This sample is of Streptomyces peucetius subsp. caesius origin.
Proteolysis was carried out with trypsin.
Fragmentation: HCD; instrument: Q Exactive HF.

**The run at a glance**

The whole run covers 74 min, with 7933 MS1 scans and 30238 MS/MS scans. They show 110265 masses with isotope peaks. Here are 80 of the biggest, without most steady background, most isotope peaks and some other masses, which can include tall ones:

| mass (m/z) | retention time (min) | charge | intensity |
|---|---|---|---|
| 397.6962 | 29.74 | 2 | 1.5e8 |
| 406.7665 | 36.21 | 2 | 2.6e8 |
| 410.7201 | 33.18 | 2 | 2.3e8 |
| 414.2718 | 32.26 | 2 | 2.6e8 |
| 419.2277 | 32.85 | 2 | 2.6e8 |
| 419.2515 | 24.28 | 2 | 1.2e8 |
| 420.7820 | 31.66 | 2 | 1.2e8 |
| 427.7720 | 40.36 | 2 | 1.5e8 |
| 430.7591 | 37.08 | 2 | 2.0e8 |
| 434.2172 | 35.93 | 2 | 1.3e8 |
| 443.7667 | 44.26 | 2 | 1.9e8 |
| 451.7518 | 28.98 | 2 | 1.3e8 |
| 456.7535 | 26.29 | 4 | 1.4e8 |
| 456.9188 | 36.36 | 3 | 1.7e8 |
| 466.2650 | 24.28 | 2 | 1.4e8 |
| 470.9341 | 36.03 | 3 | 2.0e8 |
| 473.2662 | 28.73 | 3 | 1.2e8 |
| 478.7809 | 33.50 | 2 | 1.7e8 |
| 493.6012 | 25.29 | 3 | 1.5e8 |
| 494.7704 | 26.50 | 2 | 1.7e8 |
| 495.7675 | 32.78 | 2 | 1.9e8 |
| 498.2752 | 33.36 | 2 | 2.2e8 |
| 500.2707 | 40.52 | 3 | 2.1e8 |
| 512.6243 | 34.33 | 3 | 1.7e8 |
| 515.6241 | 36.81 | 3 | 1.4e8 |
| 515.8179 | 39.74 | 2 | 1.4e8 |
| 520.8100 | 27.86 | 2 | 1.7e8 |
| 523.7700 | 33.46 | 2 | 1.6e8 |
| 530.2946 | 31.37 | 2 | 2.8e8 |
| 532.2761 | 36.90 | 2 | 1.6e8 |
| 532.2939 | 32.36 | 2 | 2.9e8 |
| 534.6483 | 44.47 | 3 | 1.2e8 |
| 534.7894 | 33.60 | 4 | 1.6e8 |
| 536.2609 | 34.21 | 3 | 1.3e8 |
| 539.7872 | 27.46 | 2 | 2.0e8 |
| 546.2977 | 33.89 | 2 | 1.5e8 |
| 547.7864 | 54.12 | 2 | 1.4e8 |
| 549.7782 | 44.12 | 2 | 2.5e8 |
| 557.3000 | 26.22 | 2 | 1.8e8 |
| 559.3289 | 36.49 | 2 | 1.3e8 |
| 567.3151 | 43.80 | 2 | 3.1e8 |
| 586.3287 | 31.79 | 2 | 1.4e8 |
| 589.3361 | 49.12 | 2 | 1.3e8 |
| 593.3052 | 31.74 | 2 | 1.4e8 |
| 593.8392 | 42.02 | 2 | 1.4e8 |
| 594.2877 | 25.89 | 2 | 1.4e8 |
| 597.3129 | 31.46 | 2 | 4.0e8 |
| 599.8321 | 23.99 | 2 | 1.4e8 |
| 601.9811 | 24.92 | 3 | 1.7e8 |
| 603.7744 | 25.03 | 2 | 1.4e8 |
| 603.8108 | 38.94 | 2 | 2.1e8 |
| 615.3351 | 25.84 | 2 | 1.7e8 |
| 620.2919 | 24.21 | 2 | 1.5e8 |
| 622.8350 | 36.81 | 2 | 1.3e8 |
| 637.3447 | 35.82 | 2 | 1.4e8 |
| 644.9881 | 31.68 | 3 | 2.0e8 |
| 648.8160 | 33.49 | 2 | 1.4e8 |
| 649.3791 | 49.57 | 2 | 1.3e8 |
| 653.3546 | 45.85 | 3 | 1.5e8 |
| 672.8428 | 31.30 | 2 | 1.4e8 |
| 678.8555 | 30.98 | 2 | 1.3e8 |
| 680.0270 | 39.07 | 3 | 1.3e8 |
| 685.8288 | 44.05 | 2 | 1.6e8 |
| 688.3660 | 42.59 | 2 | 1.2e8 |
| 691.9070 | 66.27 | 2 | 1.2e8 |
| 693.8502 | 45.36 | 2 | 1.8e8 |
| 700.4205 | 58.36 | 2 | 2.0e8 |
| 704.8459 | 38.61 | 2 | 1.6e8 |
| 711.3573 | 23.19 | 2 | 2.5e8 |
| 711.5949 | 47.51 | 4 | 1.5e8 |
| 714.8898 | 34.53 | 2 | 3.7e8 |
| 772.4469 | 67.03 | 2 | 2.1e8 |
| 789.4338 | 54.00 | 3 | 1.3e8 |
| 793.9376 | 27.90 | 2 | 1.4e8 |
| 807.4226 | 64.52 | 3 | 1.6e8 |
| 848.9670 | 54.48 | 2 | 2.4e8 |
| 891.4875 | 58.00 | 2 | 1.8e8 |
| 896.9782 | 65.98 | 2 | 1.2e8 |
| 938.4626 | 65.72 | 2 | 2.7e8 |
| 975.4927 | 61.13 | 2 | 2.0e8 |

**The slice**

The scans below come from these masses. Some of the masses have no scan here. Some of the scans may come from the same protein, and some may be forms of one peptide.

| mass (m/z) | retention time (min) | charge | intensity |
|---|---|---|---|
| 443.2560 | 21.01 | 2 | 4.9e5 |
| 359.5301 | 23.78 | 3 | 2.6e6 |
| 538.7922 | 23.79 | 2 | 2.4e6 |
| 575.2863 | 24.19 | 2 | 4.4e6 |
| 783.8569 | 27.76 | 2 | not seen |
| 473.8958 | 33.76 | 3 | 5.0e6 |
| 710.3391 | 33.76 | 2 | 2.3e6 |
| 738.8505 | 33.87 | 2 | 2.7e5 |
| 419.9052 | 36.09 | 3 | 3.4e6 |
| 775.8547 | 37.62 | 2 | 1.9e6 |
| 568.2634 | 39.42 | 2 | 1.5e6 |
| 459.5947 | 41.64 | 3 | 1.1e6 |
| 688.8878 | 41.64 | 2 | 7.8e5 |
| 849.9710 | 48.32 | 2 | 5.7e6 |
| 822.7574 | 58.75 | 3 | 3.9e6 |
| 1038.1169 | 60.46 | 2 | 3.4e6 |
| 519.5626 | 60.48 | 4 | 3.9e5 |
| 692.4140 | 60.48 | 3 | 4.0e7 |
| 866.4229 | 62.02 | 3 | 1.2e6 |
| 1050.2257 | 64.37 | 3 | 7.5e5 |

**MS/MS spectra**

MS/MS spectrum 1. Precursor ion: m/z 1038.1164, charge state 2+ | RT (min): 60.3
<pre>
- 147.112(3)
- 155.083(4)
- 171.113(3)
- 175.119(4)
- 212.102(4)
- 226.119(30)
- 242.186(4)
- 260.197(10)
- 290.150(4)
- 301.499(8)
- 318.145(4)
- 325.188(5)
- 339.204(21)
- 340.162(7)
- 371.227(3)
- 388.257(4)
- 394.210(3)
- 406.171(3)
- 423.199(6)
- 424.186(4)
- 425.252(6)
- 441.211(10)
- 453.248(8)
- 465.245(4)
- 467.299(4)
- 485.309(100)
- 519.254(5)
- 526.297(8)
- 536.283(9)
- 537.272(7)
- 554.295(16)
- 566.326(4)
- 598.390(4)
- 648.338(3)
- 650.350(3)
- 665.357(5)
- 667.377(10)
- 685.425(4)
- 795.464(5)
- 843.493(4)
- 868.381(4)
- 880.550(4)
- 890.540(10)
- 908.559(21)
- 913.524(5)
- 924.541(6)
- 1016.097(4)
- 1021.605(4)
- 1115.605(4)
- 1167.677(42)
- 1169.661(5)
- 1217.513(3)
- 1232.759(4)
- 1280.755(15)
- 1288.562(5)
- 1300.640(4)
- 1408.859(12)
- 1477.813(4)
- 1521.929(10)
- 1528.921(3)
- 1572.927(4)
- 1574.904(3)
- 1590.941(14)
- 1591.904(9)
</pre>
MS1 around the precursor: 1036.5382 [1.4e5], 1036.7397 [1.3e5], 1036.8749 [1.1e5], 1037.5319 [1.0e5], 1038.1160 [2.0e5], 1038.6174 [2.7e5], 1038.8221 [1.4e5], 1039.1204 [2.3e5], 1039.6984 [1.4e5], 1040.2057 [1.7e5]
Assigned peaks: 147.112 [y1]; 260.197 [y2]; 388.257 [y3]; 485.309 [y4]; 598.390 [y5]; 685.425 [y6]; 843.493 [y8]; 1167.677 [y11]; 1280.755 [y12]; 1408.859 [y13]; 1521.929 [y14]; 441.211 [b5]; 554.295 [b6]; 667.377 [b7]; 795.464 [b8]; 908.559 [b9]; 1477.813 [b15]; 1590.941 [b16]; 242.186 [y2-H2O]; 371.227 [y3-NH3]; 467.299 [y4-H2O]; 423.199 [b5-H2O]; 424.186 [b5-NH3]; 536.283 [b6-H2O]; 537.272 [b6-NH3]; 650.350 [b7-NH3]; 890.540 [b9-H2O]; 1572.927 [b16-H2O]; 171.113 [a2]; 526.297 [a6]; 155.083 [int. PG]; 212.102 [int. PN]; 226.119 [int. PQ]; 325.188 [int. LPN]; 339.204 [int. IPQ]; 340.162 [int. PGAN]; 453.248 [int. PGANI]; 566.326 [int. PGANII]
Best match: TPGANIIKLPNISASIPQLK
Est. probability: 99%
Other candidates: none

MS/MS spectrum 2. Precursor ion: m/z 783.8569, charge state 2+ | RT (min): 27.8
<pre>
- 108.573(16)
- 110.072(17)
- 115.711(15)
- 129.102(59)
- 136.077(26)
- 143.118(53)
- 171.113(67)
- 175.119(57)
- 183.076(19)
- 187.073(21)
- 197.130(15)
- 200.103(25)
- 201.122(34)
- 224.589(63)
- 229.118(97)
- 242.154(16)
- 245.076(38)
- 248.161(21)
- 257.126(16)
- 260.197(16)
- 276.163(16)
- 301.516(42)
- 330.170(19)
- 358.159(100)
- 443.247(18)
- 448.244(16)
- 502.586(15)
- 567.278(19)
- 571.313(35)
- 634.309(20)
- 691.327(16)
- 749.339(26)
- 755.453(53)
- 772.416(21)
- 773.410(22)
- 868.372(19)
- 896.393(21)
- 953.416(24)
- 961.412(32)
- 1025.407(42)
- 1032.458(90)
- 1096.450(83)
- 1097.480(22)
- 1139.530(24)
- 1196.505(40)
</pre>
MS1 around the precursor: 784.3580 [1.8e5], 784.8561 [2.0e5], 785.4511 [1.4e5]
Assigned peaks: 175.119 [y1]; 276.163 [y2]; 634.309 [y6]; 749.339 [y7]; 896.393 [y8]; 1025.407 [y9]; 1096.450 [y10]; 229.118 [b2]; 358.159 [b3]; 961.412 [y9-CH4SO]; 1032.458 [y10-CH4SO]; 201.122 [a2]; 330.170 [a3]
Best match: LDEIAEM[Oxidation]DEASATR
Est. probability: 99%
Other candidates: none

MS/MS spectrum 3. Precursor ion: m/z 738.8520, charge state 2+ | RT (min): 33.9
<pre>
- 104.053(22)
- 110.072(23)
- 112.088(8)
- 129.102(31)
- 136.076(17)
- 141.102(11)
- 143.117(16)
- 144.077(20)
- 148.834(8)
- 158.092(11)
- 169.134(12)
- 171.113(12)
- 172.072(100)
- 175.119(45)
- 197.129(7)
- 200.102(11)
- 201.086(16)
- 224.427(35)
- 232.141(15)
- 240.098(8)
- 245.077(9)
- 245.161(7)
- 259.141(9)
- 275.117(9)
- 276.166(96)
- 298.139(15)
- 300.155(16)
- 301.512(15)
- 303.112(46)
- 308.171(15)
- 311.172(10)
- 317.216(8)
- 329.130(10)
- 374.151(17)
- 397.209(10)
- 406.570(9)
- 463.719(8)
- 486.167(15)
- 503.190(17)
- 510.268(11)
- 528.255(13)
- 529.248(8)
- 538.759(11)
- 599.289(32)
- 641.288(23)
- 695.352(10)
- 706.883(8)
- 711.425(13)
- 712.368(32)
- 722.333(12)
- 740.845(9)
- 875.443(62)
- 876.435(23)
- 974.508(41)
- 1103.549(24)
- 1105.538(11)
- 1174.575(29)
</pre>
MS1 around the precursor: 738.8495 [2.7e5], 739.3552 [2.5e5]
Assigned peaks: 175.119 [y1]; 276.166 [y2]; 528.255 [y4]; 599.289 [y5]; 712.368 [y6]; 875.443 [y7]; 974.508 [y8]; 1103.549 [y9]; 1174.575 [y10]; 172.072 [b2]; 303.112 [b3]; 374.151 [b4]; 503.190 [b5]; 158.092 [y1-NH3]; 259.141 [y2-NH3]; 695.352 [y6-NH3]; 144.077 [a2]; 275.117 [a3]; 201.086 [int. AE]; 300.155 [int. AEV]; 104.053 [imm(M)]; 110.072 [imm(H)]; 112.088 [imm(R-NH3)]; 136.076 [imm(Y)]
Best match: [Carbamidomethyl]-GGMAEVYLAHDTR
Est. probability: 75%
Other candidates: none

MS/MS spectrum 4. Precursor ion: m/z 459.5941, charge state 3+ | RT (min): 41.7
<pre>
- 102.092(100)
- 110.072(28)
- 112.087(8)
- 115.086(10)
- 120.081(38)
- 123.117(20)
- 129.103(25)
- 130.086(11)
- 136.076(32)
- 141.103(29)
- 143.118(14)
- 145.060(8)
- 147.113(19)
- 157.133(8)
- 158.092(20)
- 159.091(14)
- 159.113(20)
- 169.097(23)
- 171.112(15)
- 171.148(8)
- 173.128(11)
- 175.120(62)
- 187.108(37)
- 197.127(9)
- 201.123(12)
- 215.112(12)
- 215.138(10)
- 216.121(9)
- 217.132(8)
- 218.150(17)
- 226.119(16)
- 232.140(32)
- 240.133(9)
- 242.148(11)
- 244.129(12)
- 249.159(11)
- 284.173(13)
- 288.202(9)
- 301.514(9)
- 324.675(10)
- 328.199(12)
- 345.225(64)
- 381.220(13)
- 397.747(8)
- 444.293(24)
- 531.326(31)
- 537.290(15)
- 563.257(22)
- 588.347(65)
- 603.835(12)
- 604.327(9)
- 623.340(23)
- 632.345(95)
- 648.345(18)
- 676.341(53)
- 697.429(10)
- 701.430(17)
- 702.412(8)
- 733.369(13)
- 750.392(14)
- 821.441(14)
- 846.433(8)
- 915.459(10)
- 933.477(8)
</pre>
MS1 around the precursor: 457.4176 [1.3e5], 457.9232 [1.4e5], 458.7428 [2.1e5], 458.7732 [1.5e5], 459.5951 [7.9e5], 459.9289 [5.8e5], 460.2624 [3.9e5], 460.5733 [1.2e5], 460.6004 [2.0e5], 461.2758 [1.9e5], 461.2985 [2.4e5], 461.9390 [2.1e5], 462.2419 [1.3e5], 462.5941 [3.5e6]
Assigned peaks: 175.120 [y1]; 232.140 [y2]; 345.225 [y3]; 444.293 [y4]; 531.326 [y5]; 588.347 [y6]; 701.430 [y7]; 603.835 [y11^2+]; 632.345 [y12^2+]; 171.112 [b2]; 676.341 [b6]; 933.477 [b9]; 158.092 [y1-NH3]; 215.112 [y2-NH3]; 328.199 [y3-NH3]; 623.340 [y12-H2O^2+]; 143.118 [a2]; 648.345 [a6]; 145.060 [int. GS]; 159.113 [int. SV-CO]; 169.097 [int. SV-H2O]; 187.108 [int. SV]; 226.119 [int. GSV-H2O]; 244.129 [int. GSV]; 112.087 [imm(R-NH3)]; 136.076 [imm(Y)]
Best match: LGGRYELGSVLGR
Est. probability: 99%
Other candidates: none

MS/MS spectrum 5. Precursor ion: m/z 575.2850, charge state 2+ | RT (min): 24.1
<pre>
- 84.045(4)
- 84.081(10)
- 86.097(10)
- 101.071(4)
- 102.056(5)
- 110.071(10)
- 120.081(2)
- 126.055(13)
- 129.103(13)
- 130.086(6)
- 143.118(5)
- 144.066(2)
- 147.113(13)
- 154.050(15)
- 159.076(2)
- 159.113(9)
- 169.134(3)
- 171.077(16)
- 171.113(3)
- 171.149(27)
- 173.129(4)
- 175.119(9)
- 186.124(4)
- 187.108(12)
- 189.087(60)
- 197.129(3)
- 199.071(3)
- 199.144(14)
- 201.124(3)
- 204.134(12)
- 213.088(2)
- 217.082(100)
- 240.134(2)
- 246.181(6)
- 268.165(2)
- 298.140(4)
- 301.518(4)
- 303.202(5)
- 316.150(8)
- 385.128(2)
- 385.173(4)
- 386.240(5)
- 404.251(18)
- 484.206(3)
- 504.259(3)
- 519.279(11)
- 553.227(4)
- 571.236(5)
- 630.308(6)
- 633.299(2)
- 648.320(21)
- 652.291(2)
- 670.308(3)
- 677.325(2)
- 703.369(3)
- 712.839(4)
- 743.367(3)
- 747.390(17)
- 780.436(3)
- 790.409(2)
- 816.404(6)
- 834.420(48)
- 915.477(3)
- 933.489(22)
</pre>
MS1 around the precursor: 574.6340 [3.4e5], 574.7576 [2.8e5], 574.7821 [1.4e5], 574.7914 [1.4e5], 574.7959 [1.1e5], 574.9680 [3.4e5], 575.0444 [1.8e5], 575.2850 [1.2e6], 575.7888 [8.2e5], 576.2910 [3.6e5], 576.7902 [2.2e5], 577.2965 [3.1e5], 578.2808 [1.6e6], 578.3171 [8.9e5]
Assigned peaks: 147.113 [y1]; 246.181 [y2]; 404.251 [y4]; 519.279 [y5]; 648.320 [y6]; 747.390 [y7]; 834.420 [y8]; 933.489 [y9]; 217.082 [b2]; 316.150 [b3]; 129.103 [y1-H2O]; 130.086 [y1-NH3]; 386.240 [y4-H2O]; 630.308 [y6-H2O]; 816.404 [y8-H2O]; 915.477 [y9-H2O]; 199.071 [b2-H2O]; 298.140 [b3-H2O]; 385.173 [b4-H2O]; 189.087 [a2]; 159.076 [int. GT]; 159.113 [int. VS-CO]; 173.129 [int. TV-CO]; 187.108 [int. VS]; 201.124 [int. TV]; 84.045 [imm(E-H2O)]; 84.081 [imm(K-NH3)]; 102.056 [imm(E)]
Best match: SEVSVEDGTVK
Est. probability: 99%
Other candidates: none

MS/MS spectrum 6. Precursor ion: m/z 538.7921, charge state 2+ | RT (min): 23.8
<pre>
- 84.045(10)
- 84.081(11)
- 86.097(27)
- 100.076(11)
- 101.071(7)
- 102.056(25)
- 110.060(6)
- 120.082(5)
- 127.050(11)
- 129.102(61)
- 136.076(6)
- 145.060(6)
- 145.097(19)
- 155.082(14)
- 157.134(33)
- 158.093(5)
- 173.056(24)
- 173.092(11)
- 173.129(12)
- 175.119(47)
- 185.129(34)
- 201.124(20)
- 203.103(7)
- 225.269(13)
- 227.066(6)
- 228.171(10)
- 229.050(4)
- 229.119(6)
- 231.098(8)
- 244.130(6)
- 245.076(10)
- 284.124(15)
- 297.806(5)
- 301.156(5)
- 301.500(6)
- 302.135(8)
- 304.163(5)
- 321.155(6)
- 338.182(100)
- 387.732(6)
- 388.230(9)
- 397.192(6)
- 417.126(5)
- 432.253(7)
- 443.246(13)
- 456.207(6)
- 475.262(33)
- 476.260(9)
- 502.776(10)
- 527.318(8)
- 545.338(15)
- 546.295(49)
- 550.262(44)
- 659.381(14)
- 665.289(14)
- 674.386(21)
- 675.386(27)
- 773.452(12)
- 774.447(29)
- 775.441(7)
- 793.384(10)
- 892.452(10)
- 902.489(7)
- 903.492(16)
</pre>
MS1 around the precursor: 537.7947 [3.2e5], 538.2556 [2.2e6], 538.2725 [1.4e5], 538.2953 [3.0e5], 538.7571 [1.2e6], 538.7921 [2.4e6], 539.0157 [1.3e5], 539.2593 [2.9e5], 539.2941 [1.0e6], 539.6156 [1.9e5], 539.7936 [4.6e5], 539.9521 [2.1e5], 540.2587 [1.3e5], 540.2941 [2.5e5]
Assigned peaks: 175.119 [y1]; 338.182 [y2]; 550.262 [y4]; 665.289 [y5]; 793.384 [y6]; 397.192 [y6^2+]; 892.452 [y7]; 185.129 [b2]; 527.318 [b5]; 158.093 [y1-NH3]; 321.155 [y2-NH3]; 157.134 [a2]; 456.207 [int. KDPD]; 84.081 [imm(K-NH3)]; 86.097 [imm(L/I)]; 136.076 [imm(Y)]
Best match: ALVKDPDYR
Est. probability: 99%
Other candidates: none

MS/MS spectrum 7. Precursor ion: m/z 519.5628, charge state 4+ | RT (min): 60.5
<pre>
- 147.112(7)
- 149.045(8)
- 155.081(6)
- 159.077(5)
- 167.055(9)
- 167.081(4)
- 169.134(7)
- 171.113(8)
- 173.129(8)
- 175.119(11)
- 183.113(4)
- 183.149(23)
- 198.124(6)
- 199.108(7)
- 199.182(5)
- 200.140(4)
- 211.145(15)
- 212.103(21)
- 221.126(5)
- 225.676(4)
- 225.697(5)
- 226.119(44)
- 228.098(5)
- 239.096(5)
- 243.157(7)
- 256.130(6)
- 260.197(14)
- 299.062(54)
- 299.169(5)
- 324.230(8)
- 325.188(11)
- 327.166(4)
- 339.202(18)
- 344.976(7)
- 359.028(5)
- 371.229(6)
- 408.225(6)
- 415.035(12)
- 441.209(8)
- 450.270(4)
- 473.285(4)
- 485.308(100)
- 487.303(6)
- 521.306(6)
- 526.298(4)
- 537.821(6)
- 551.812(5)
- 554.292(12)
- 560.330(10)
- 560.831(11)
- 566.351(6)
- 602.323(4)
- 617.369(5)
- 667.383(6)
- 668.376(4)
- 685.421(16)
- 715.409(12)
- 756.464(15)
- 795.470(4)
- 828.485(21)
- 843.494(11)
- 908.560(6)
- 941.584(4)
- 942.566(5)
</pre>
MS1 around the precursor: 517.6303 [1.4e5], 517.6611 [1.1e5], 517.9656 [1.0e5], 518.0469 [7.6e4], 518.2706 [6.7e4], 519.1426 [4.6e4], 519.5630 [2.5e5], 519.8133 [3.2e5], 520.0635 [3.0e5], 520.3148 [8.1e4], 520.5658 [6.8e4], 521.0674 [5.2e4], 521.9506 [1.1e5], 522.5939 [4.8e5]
Same neutral mass as scan 1, in a different charge state and at about the same time. The peaks in common include that scan's b7, b8, b9, y1, y2, y4, y6 and y8.
Assigned peaks: 147.112 [y1]; 260.197 [y2]; 485.308 [y4]; 243.157 [y4^2+]; 685.421 [y6]; 756.464 [y7]; 843.494 [y8]; 199.108 [b2]; 256.130 [b3]; 327.166 [b4]; 441.209 [b5]; 554.292 [b6]; 667.383 [b7]; 795.470 [b8]; 908.560 [b9]; 560.330 [b11^2+]; 371.229 [y3-NH3]; 551.812 [b11-NH3^2+]; 171.113 [a2]; 299.169 [a4]; 526.298 [a6]; 226.119 [int. PGA]; 325.188 [int. LPN]; 339.202 [int. IPQ]; 560.831 [b11^2+ 13C]
Best match: TPGANIIKLPNISASIPQLK
Est. probability: 99%
Other candidates: none

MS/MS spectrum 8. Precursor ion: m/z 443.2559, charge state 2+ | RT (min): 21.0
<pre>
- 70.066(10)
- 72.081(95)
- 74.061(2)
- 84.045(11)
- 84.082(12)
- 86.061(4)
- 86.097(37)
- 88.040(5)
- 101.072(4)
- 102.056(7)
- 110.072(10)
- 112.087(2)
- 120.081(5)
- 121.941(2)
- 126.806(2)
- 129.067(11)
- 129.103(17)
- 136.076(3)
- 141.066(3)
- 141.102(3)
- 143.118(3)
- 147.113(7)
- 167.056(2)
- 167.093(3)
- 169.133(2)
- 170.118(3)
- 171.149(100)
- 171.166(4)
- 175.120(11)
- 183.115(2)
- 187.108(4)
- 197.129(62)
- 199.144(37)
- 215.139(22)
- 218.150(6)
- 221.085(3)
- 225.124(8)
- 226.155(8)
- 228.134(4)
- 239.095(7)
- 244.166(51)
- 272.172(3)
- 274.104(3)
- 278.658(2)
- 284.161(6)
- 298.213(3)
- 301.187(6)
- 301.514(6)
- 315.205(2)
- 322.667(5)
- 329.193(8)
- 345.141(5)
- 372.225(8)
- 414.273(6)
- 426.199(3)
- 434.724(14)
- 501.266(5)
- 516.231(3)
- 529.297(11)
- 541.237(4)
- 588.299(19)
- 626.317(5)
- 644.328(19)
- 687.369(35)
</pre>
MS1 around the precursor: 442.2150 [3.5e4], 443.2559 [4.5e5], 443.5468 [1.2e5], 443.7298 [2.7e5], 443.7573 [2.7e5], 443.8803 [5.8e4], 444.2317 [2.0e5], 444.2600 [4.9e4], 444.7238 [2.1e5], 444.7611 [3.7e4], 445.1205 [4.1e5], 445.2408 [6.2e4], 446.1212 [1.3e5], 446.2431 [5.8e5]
Assigned peaks: 147.113 [y1]; 244.166 [y2]; 315.205 [y3]; 372.225 [y4]; 501.266 [y5]; 588.299 [y6]; 687.369 [y7]; 199.144 [b2]; 298.213 [b3]; 129.103 [y1-H2O]; 226.155 [y2-H2O]; 171.149 [a2]; 101.072 [int. GA-CO]; 129.067 [int. GA]; 187.108 [int. VS]; 274.104 [int. SEG]; 345.141 [int. SEGA]; 70.066 [imm(P)]; 72.081 [imm(V)]; 84.045 [imm(E-H2O)]; 84.082 [imm(K-NH3)]; 102.056 [imm(E)]
Best match: VVVSEGAPK
Est. probability: 99%
Other candidates: none

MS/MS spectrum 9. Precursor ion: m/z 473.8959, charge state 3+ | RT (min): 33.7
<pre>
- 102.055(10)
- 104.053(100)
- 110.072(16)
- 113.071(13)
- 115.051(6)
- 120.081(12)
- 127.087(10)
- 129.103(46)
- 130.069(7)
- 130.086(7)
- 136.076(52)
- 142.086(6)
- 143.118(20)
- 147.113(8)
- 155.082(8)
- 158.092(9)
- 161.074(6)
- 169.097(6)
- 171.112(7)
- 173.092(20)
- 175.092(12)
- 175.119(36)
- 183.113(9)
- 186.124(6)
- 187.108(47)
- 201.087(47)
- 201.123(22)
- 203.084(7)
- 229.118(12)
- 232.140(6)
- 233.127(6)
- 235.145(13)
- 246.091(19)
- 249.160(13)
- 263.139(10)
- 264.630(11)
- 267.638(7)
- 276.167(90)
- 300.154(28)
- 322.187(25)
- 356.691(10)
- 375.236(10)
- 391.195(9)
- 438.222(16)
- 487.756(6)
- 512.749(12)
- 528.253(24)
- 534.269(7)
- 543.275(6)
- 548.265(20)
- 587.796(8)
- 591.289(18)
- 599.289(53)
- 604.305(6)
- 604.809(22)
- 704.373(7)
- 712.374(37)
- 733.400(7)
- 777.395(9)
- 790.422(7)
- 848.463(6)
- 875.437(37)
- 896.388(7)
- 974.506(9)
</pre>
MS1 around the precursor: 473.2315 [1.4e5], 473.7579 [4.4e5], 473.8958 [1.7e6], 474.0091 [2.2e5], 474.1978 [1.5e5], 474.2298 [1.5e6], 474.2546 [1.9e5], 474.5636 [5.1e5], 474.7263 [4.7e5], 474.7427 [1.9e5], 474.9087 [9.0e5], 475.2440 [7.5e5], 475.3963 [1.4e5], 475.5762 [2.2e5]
Assigned peaks: 175.119 [y1]; 276.167 [y2]; 391.195 [y3]; 528.253 [y4]; 264.630 [y4^2+]; 599.289 [y5]; 712.374 [y6]; 356.691 [y6^2+]; 875.437 [y7]; 438.222 [y7^2+]; 974.506 [y8]; 487.756 [y8^2+]; 587.796 [y10^2+]; 115.051 [b2]; 246.091 [b3]; 158.092 [y1-NH3]; 543.275 [y9-H2O^2+]; 173.092 [int. AE-CO]; 175.092 [int. MA-CO]; 201.087 [int. AE]; 201.123 [int. EV-CO]; 203.084 [int. MA]; 229.118 [int. EV]; 235.145 [int. VY-CO]; 263.139 [int. VY]; 300.154 [int. AEV]; 322.187 [int. LAH]; 102.055 [imm(E)]; 104.053 [imm(M)]; 110.072 [imm(H)]; 136.076 [imm(Y)]
Best match: GGMAEVYLAHDTR
Est. probability: 99%
Other candidates: none

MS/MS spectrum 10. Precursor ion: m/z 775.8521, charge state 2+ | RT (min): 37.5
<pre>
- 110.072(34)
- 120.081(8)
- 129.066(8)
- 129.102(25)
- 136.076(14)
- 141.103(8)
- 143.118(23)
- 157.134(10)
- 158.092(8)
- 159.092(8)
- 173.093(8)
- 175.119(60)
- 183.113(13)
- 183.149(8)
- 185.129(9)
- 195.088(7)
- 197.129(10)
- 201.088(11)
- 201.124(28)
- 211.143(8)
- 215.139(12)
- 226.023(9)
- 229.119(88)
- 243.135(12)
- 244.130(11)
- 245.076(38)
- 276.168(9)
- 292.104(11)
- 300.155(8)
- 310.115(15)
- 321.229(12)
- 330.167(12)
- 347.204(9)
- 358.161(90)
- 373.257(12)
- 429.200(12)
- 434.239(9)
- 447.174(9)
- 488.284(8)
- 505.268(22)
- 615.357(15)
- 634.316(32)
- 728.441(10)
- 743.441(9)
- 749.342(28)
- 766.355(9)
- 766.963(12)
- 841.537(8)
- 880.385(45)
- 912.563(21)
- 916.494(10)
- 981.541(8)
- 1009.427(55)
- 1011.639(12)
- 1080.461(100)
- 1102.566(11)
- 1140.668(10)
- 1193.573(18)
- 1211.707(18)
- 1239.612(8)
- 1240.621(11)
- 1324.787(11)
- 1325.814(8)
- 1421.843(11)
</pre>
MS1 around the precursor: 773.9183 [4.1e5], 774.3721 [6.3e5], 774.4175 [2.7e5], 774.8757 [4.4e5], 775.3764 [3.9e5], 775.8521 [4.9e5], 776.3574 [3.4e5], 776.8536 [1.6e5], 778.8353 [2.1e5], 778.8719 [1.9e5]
Against scan 2, the neutral mass is about 16.01 Da lighter. Recurring here: that scan's b2, b3, y1, y2, y6 and y7. Shifted by that mass: scan 2's y8 to 880.385, y10 to 1080.461.
Assigned peaks: 175.119 [y1]; 276.168 [y2]; 347.204 [y3]; 434.239 [y4]; 505.268 [y5]; 634.316 [y6]; 749.342 [y7]; 880.385 [y8]; 1009.427 [y9]; 1080.461 [y10]; 229.119 [b2]; 358.161 [b3]; 158.092 [y1-NH3]; 201.124 [a2]; 330.167 [a3]; 157.134 [int. IA-CO]; 173.093 [int. AT]; 185.129 [int. IA]; 201.088 [int. AE]; 215.139 [int. EI-CO]; 243.135 [int. EI]; 245.076 [int. DE]; 429.200 [int. DEIA]
Best match: LDEIAEMDEASATR
Est. probability: 99%
Other candidates: none

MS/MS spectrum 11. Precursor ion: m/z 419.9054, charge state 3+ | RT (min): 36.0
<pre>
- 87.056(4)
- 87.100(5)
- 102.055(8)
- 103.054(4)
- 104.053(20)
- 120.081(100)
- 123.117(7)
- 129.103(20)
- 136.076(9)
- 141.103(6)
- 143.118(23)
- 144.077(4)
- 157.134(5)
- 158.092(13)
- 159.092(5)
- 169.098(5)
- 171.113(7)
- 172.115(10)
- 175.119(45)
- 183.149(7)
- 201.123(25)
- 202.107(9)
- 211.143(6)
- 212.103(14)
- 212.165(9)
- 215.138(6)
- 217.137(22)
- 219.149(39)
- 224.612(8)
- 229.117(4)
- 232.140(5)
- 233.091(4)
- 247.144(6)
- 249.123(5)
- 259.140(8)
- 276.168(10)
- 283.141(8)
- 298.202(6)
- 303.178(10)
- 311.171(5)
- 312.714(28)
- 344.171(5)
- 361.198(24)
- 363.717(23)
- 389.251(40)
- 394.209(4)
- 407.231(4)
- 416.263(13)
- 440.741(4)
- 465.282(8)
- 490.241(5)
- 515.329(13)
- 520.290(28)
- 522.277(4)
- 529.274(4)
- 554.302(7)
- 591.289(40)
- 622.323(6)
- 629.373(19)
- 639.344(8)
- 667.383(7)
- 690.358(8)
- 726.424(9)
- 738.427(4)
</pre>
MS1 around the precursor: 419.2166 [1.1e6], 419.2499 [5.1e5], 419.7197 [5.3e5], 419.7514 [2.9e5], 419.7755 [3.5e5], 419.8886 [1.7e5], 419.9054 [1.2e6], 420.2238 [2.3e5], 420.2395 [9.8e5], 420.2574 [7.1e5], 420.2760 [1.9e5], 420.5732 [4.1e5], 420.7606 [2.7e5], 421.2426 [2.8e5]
Assigned peaks: 175.119 [y1]; 276.168 [y2]; 389.251 [y3]; 520.290 [y4]; 229.117 [b2]; 639.344 [b6]; 738.427 [b7]; 158.092 [y1-NH3]; 259.140 [y2-NH3]; 394.209 [y7-NH3^2+]; 622.323 [b6-NH3]; 311.171 [b6-H2O^2+]; 361.198 [b7-NH3^2+]; 201.123 [a2]; 283.141 [int. PAN]; 87.056 [imm(N)]; 104.053 [imm(M)]
Best match: DIKPANVMLTR
Est. probability: 99%
Other candidates: none

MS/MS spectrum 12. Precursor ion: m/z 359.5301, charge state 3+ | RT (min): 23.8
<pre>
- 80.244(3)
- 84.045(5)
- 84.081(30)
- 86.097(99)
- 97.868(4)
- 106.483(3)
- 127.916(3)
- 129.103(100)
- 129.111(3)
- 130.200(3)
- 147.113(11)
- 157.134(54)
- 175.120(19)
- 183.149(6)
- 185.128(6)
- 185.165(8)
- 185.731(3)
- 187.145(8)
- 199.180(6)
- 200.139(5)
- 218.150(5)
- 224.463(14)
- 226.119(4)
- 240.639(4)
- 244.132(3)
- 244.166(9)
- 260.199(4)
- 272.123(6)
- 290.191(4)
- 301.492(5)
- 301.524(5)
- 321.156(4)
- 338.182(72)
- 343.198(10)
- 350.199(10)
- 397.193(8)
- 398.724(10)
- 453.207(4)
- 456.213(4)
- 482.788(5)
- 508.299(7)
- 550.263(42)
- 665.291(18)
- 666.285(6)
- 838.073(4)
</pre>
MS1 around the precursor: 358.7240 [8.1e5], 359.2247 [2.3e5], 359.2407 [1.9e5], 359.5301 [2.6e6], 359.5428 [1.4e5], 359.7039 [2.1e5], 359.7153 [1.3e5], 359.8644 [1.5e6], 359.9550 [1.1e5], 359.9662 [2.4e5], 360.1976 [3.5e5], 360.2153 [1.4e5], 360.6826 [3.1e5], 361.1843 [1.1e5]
Same neutral mass as scan 6, in a different charge state and at about the same time. Shared peaks include scan 6's b2, y1, y2, y4, y5 and y6^2+.
Assigned peaks: 175.120 [y1]; 338.182 [y2]; 453.207 [y3]; 550.263 [y4]; 665.291 [y5]; 397.193 [y6^2+]; 185.128 [b2]; 321.156 [y2-NH3]; 157.134 [a2]; 343.198 [int. VKD]; 84.081 [imm(K-NH3)]; 86.097 [imm(L/I)]
Best match: ALVKDPDYR
Est. probability: 99%
Other candidates: none

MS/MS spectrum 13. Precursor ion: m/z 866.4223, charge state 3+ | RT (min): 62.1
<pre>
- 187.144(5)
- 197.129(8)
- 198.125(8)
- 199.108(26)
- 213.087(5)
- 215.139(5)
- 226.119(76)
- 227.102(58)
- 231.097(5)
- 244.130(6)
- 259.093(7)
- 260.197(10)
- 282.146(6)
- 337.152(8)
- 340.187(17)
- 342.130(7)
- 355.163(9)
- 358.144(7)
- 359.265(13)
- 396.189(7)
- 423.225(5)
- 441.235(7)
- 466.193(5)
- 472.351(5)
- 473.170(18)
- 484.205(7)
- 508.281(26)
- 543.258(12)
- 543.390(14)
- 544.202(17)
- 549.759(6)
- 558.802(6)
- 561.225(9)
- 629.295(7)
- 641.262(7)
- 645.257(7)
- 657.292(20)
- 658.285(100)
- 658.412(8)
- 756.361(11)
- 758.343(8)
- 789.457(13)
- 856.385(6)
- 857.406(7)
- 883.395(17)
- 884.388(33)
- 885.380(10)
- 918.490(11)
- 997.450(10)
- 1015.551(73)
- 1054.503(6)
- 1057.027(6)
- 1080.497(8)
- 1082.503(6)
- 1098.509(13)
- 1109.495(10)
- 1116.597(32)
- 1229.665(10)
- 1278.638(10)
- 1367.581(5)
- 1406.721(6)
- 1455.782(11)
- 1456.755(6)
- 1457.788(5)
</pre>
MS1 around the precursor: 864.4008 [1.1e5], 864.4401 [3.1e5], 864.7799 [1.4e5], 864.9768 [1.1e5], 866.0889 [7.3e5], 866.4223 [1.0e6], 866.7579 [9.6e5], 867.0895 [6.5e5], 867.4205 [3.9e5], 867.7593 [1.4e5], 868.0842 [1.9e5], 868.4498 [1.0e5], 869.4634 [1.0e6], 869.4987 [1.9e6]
Assigned peaks: 260.197 [y2]; 359.265 [y3]; 472.351 [y4]; 543.390 [y5]; 658.412 [y6]; 789.457 [y7]; 918.490 [y8]; 1015.551 [y9]; 508.281 [y9^2+]; 1116.597 [y10]; 558.802 [y10^2+]; 1229.665 [y11]; 1455.782 [y13]; 1057.027 [y19^2+]; 259.093 [b2]; 484.205 [b4]; 1367.581 [b12]; 466.193 [b4-H2O]; 231.097 [a2]; 282.146 [int. PPS]; 337.152 [int. EPQ-H2O]; 340.187 [int. PEI]; 342.130 [int. DPE]; 355.163 [int. EPQ]; 358.144 [int. PEM]; 396.189 [int. PPSN]; 441.235 [int. PEIT]; 473.170 [int. PEMD]; 543.258 [int. PPSNF]; 657.292 [int. PEMDAI]; 658.285 [int. PPSNFD]
Best match: EEPQPPSNFDPEITPEMDAIVLK at M+1
Est. probability: 98%
Other candidates: none

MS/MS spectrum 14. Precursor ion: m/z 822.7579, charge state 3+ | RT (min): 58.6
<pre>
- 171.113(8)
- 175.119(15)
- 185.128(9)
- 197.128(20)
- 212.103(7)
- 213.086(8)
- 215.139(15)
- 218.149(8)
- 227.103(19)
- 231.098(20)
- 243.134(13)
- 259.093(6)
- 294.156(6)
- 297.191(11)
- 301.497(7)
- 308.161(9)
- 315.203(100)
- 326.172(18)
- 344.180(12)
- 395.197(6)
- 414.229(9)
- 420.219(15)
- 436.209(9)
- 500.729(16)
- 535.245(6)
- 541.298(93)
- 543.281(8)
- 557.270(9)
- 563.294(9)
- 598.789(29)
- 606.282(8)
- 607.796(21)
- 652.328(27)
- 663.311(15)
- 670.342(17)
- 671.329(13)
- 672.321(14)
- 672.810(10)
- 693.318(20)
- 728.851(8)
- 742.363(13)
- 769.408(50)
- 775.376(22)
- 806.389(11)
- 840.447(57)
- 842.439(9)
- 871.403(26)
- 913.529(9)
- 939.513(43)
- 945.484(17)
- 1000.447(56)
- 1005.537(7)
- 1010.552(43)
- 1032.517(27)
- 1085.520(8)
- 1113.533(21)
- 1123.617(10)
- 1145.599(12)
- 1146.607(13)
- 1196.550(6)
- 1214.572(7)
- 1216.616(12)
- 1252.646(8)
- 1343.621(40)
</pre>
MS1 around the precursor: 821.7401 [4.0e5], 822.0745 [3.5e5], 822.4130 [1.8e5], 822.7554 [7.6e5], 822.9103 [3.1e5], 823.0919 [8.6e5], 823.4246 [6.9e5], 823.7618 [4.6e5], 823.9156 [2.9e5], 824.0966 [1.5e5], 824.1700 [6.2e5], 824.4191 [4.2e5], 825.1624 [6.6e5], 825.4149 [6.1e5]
Assigned peaks: 218.149 [y2]; 315.203 [y3]; 541.298 [y5]; 670.342 [y6]; 769.408 [y7]; 840.447 [y8]; 939.513 [y9]; 1010.552 [y10]; 414.229 [b3]; 671.329 [b6]; 742.363 [b7]; 871.403 [b8]; 436.209 [b8^2+]; 1000.447 [b9]; 500.729 [b9^2+]; 1113.533 [b10]; 557.270 [b10^2+]; 1214.572 [b11]; 607.796 [b11^2+]; 1343.621 [b12]; 672.321 [b12^2+]; 728.851 [b13^2+]; 297.191 [y3-H2O]; 652.328 [y6-H2O]; 598.789 [b11-H2O^2+]; 663.311 [b12-H2O^2+]; 171.113 [int. AV]; 185.128 [int. IA]; 197.128 [int. IT-H2O]; 213.086 [int. TE-H2O]; 215.139 [int. IT]; 227.103 [int. EP]; 231.098 [int. TE]; 243.134 [int. EI]; 259.093 [int. EE]; 308.161 [int. VEP-H2O]; 326.172 [int. VEP]; 344.180 [int. EIT]
Best match: AWRGEAAEEITEIAVAVEPEPAK
Est. probability: 99%
Other candidates: none

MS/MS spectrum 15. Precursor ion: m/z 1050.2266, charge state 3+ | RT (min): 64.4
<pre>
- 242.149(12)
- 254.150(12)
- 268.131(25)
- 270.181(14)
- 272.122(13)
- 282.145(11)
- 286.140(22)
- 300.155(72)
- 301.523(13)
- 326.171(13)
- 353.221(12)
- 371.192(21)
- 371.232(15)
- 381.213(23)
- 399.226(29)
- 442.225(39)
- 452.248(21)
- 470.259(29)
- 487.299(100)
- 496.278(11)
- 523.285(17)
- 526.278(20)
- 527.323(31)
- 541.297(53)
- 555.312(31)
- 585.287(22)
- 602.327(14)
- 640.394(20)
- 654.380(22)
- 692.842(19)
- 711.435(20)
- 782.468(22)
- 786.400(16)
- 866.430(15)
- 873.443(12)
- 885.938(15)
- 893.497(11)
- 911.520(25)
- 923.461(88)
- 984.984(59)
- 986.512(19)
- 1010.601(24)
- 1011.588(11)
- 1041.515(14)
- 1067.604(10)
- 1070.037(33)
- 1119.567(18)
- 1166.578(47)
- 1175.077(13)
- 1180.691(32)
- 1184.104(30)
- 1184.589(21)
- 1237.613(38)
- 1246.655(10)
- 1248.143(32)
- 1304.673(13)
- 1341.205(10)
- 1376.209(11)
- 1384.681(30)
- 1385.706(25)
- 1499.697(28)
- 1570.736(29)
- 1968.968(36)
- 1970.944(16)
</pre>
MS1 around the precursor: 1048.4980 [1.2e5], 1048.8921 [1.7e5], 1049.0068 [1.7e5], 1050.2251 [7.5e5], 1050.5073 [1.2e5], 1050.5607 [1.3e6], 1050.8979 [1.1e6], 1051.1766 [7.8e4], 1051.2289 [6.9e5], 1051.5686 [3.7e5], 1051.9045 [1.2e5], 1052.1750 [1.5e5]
Assigned peaks: 487.299 [y4]; 602.327 [y5]; 866.430 [y7]; 923.461 [y8]; 526.278 [y9^2+]; 1166.578 [y10]; 1237.613 [y11]; 1384.681 [y12]; 692.842 [y12^2+]; 1499.697 [y13]; 1570.736 [y14]; 885.938 [y16^2+]; 1968.968 [y18]; 984.984 [y18^2+]; 1041.515 [y19^2+]; 1070.037 [y20^2+]; 1119.567 [y21^2+]; 1184.104 [y22^2+]; 1248.143 [y23^2+]; 1304.673 [y24^2+]; 300.155 [b3]; 399.226 [b4]; 470.259 [b5]; 541.297 [b6]; 654.380 [b7]; 782.468 [b8]; 911.520 [b9]; 1010.601 [b10]; 1067.604 [b11]; 1180.691 [b12]; 1175.077 [y22-H2O^2+]; 282.145 [b3-H2O]; 381.213 [b4-H2O]; 452.248 [b5-H2O]; 523.285 [b6-H2O]; 893.497 [b9-H2O]; 242.149 [int. QL]; 268.131 [int. EVG-H2O]; 270.181 [int. AVV]; 286.140 [int. EVG]; 585.287 [int. PTSLAD]
Best match: EAVVAALKEVGLPTSLADFADKGTYDAQLR
Est. probability: 99%
Other candidates: none

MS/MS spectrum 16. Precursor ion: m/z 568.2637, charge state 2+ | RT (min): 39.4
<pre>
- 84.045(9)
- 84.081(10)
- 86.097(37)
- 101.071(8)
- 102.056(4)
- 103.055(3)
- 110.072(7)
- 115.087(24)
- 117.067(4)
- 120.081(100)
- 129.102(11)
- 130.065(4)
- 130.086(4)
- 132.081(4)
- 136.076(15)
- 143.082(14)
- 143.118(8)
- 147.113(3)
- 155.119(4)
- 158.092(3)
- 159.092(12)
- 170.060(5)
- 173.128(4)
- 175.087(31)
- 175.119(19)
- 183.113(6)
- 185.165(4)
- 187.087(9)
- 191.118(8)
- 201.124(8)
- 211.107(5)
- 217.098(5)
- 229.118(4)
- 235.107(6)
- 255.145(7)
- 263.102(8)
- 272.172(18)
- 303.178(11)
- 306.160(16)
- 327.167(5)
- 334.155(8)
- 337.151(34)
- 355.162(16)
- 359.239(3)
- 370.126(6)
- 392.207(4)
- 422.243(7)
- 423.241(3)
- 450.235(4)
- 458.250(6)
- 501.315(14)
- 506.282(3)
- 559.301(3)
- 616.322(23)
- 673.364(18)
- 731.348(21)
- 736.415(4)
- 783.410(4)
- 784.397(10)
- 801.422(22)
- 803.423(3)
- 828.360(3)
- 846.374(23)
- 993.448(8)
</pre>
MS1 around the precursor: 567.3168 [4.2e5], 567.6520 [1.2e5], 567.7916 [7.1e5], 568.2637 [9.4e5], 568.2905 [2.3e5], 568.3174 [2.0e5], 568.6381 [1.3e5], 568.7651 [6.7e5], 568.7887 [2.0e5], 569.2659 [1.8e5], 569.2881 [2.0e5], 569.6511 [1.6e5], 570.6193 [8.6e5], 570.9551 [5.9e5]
Assigned peaks: 175.119 [y1]; 272.172 [y2]; 458.250 [y3]; 559.301 [y4]; 616.322 [y5]; 731.348 [y6]; 846.374 [y7]; 993.448 [y8]; 143.082 [b2]; 158.092 [y1-NH3]; 255.145 [y2-NH3]; 828.360 [y7-H2O]; 115.087 [a2]; 120.081 [imm(F)]; 159.092 [imm(W)]
Best match: AAFDDGTWPR
Est. probability: 99%
Other candidates: none
Probably co-isolated: FWQGDAAALR (2+), giving 334.155 [b2]; 359.239 [y3]; 501.315 [y5]; 673.364 [y7]; 801.422 [y8]

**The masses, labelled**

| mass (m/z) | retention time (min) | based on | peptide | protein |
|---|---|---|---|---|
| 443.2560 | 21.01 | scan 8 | VVVSEGAPK | pknB |
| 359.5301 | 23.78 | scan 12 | ALVKDPDYR | pknB |
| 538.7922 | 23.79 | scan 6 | ALVKDPDYR | pknB |
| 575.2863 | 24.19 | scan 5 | SEVSVEDGTVK | - |
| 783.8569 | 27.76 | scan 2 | LDEIAEM[Oxidation]DEASATR | - |
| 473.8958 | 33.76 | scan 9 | GGMAEVYLAHDTR | pknB |
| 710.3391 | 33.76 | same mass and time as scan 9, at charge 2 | GGMAEVYLAHDTR | pknB |
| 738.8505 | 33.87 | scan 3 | [Carbamidomethyl]-GGMAEVYLAHDTR (uncertain) | pknB, if the peptide is right |
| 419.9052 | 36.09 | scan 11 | DIKPANVMLTR | pknB |
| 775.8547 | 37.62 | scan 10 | LDEIAEMDEASATR | - |
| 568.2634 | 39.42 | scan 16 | AAFDDGTWPR | - |
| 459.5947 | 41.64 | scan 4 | LGGRYELGSVLGR | pknB |
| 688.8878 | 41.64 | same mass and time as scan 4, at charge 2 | LGGRYELGSVLGR | pknB |
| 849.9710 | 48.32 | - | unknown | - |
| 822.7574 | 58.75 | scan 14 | AWRGEAAEEITEIAVAVEPEPAK | - |
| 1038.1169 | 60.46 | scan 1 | TPGANIIKLPNISASIPQLK | - |
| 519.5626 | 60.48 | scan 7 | TPGANIIKLPNISASIPQLK | - |
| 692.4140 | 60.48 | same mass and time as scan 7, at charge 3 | TPGANIIKLPNISASIPQLK | - |
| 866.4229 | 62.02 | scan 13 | EEPQPPSNFDPEITPEMDAIVLK at M+1 | pknB |
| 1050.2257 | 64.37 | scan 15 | EAVVAALKEVGLPTSLADFADKGTYDAQLR | - |

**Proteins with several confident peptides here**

- Scans 4, 6, 8, 9, 11, 12 and 13: 6 peptides of non-specific serine/threonine protein kinase (pknB, A0ABY6I8Q2). These scans cover residues 7-32, 138-148, 231-262 and 437-445 of its 665 residues. Scan 3 may belong here too.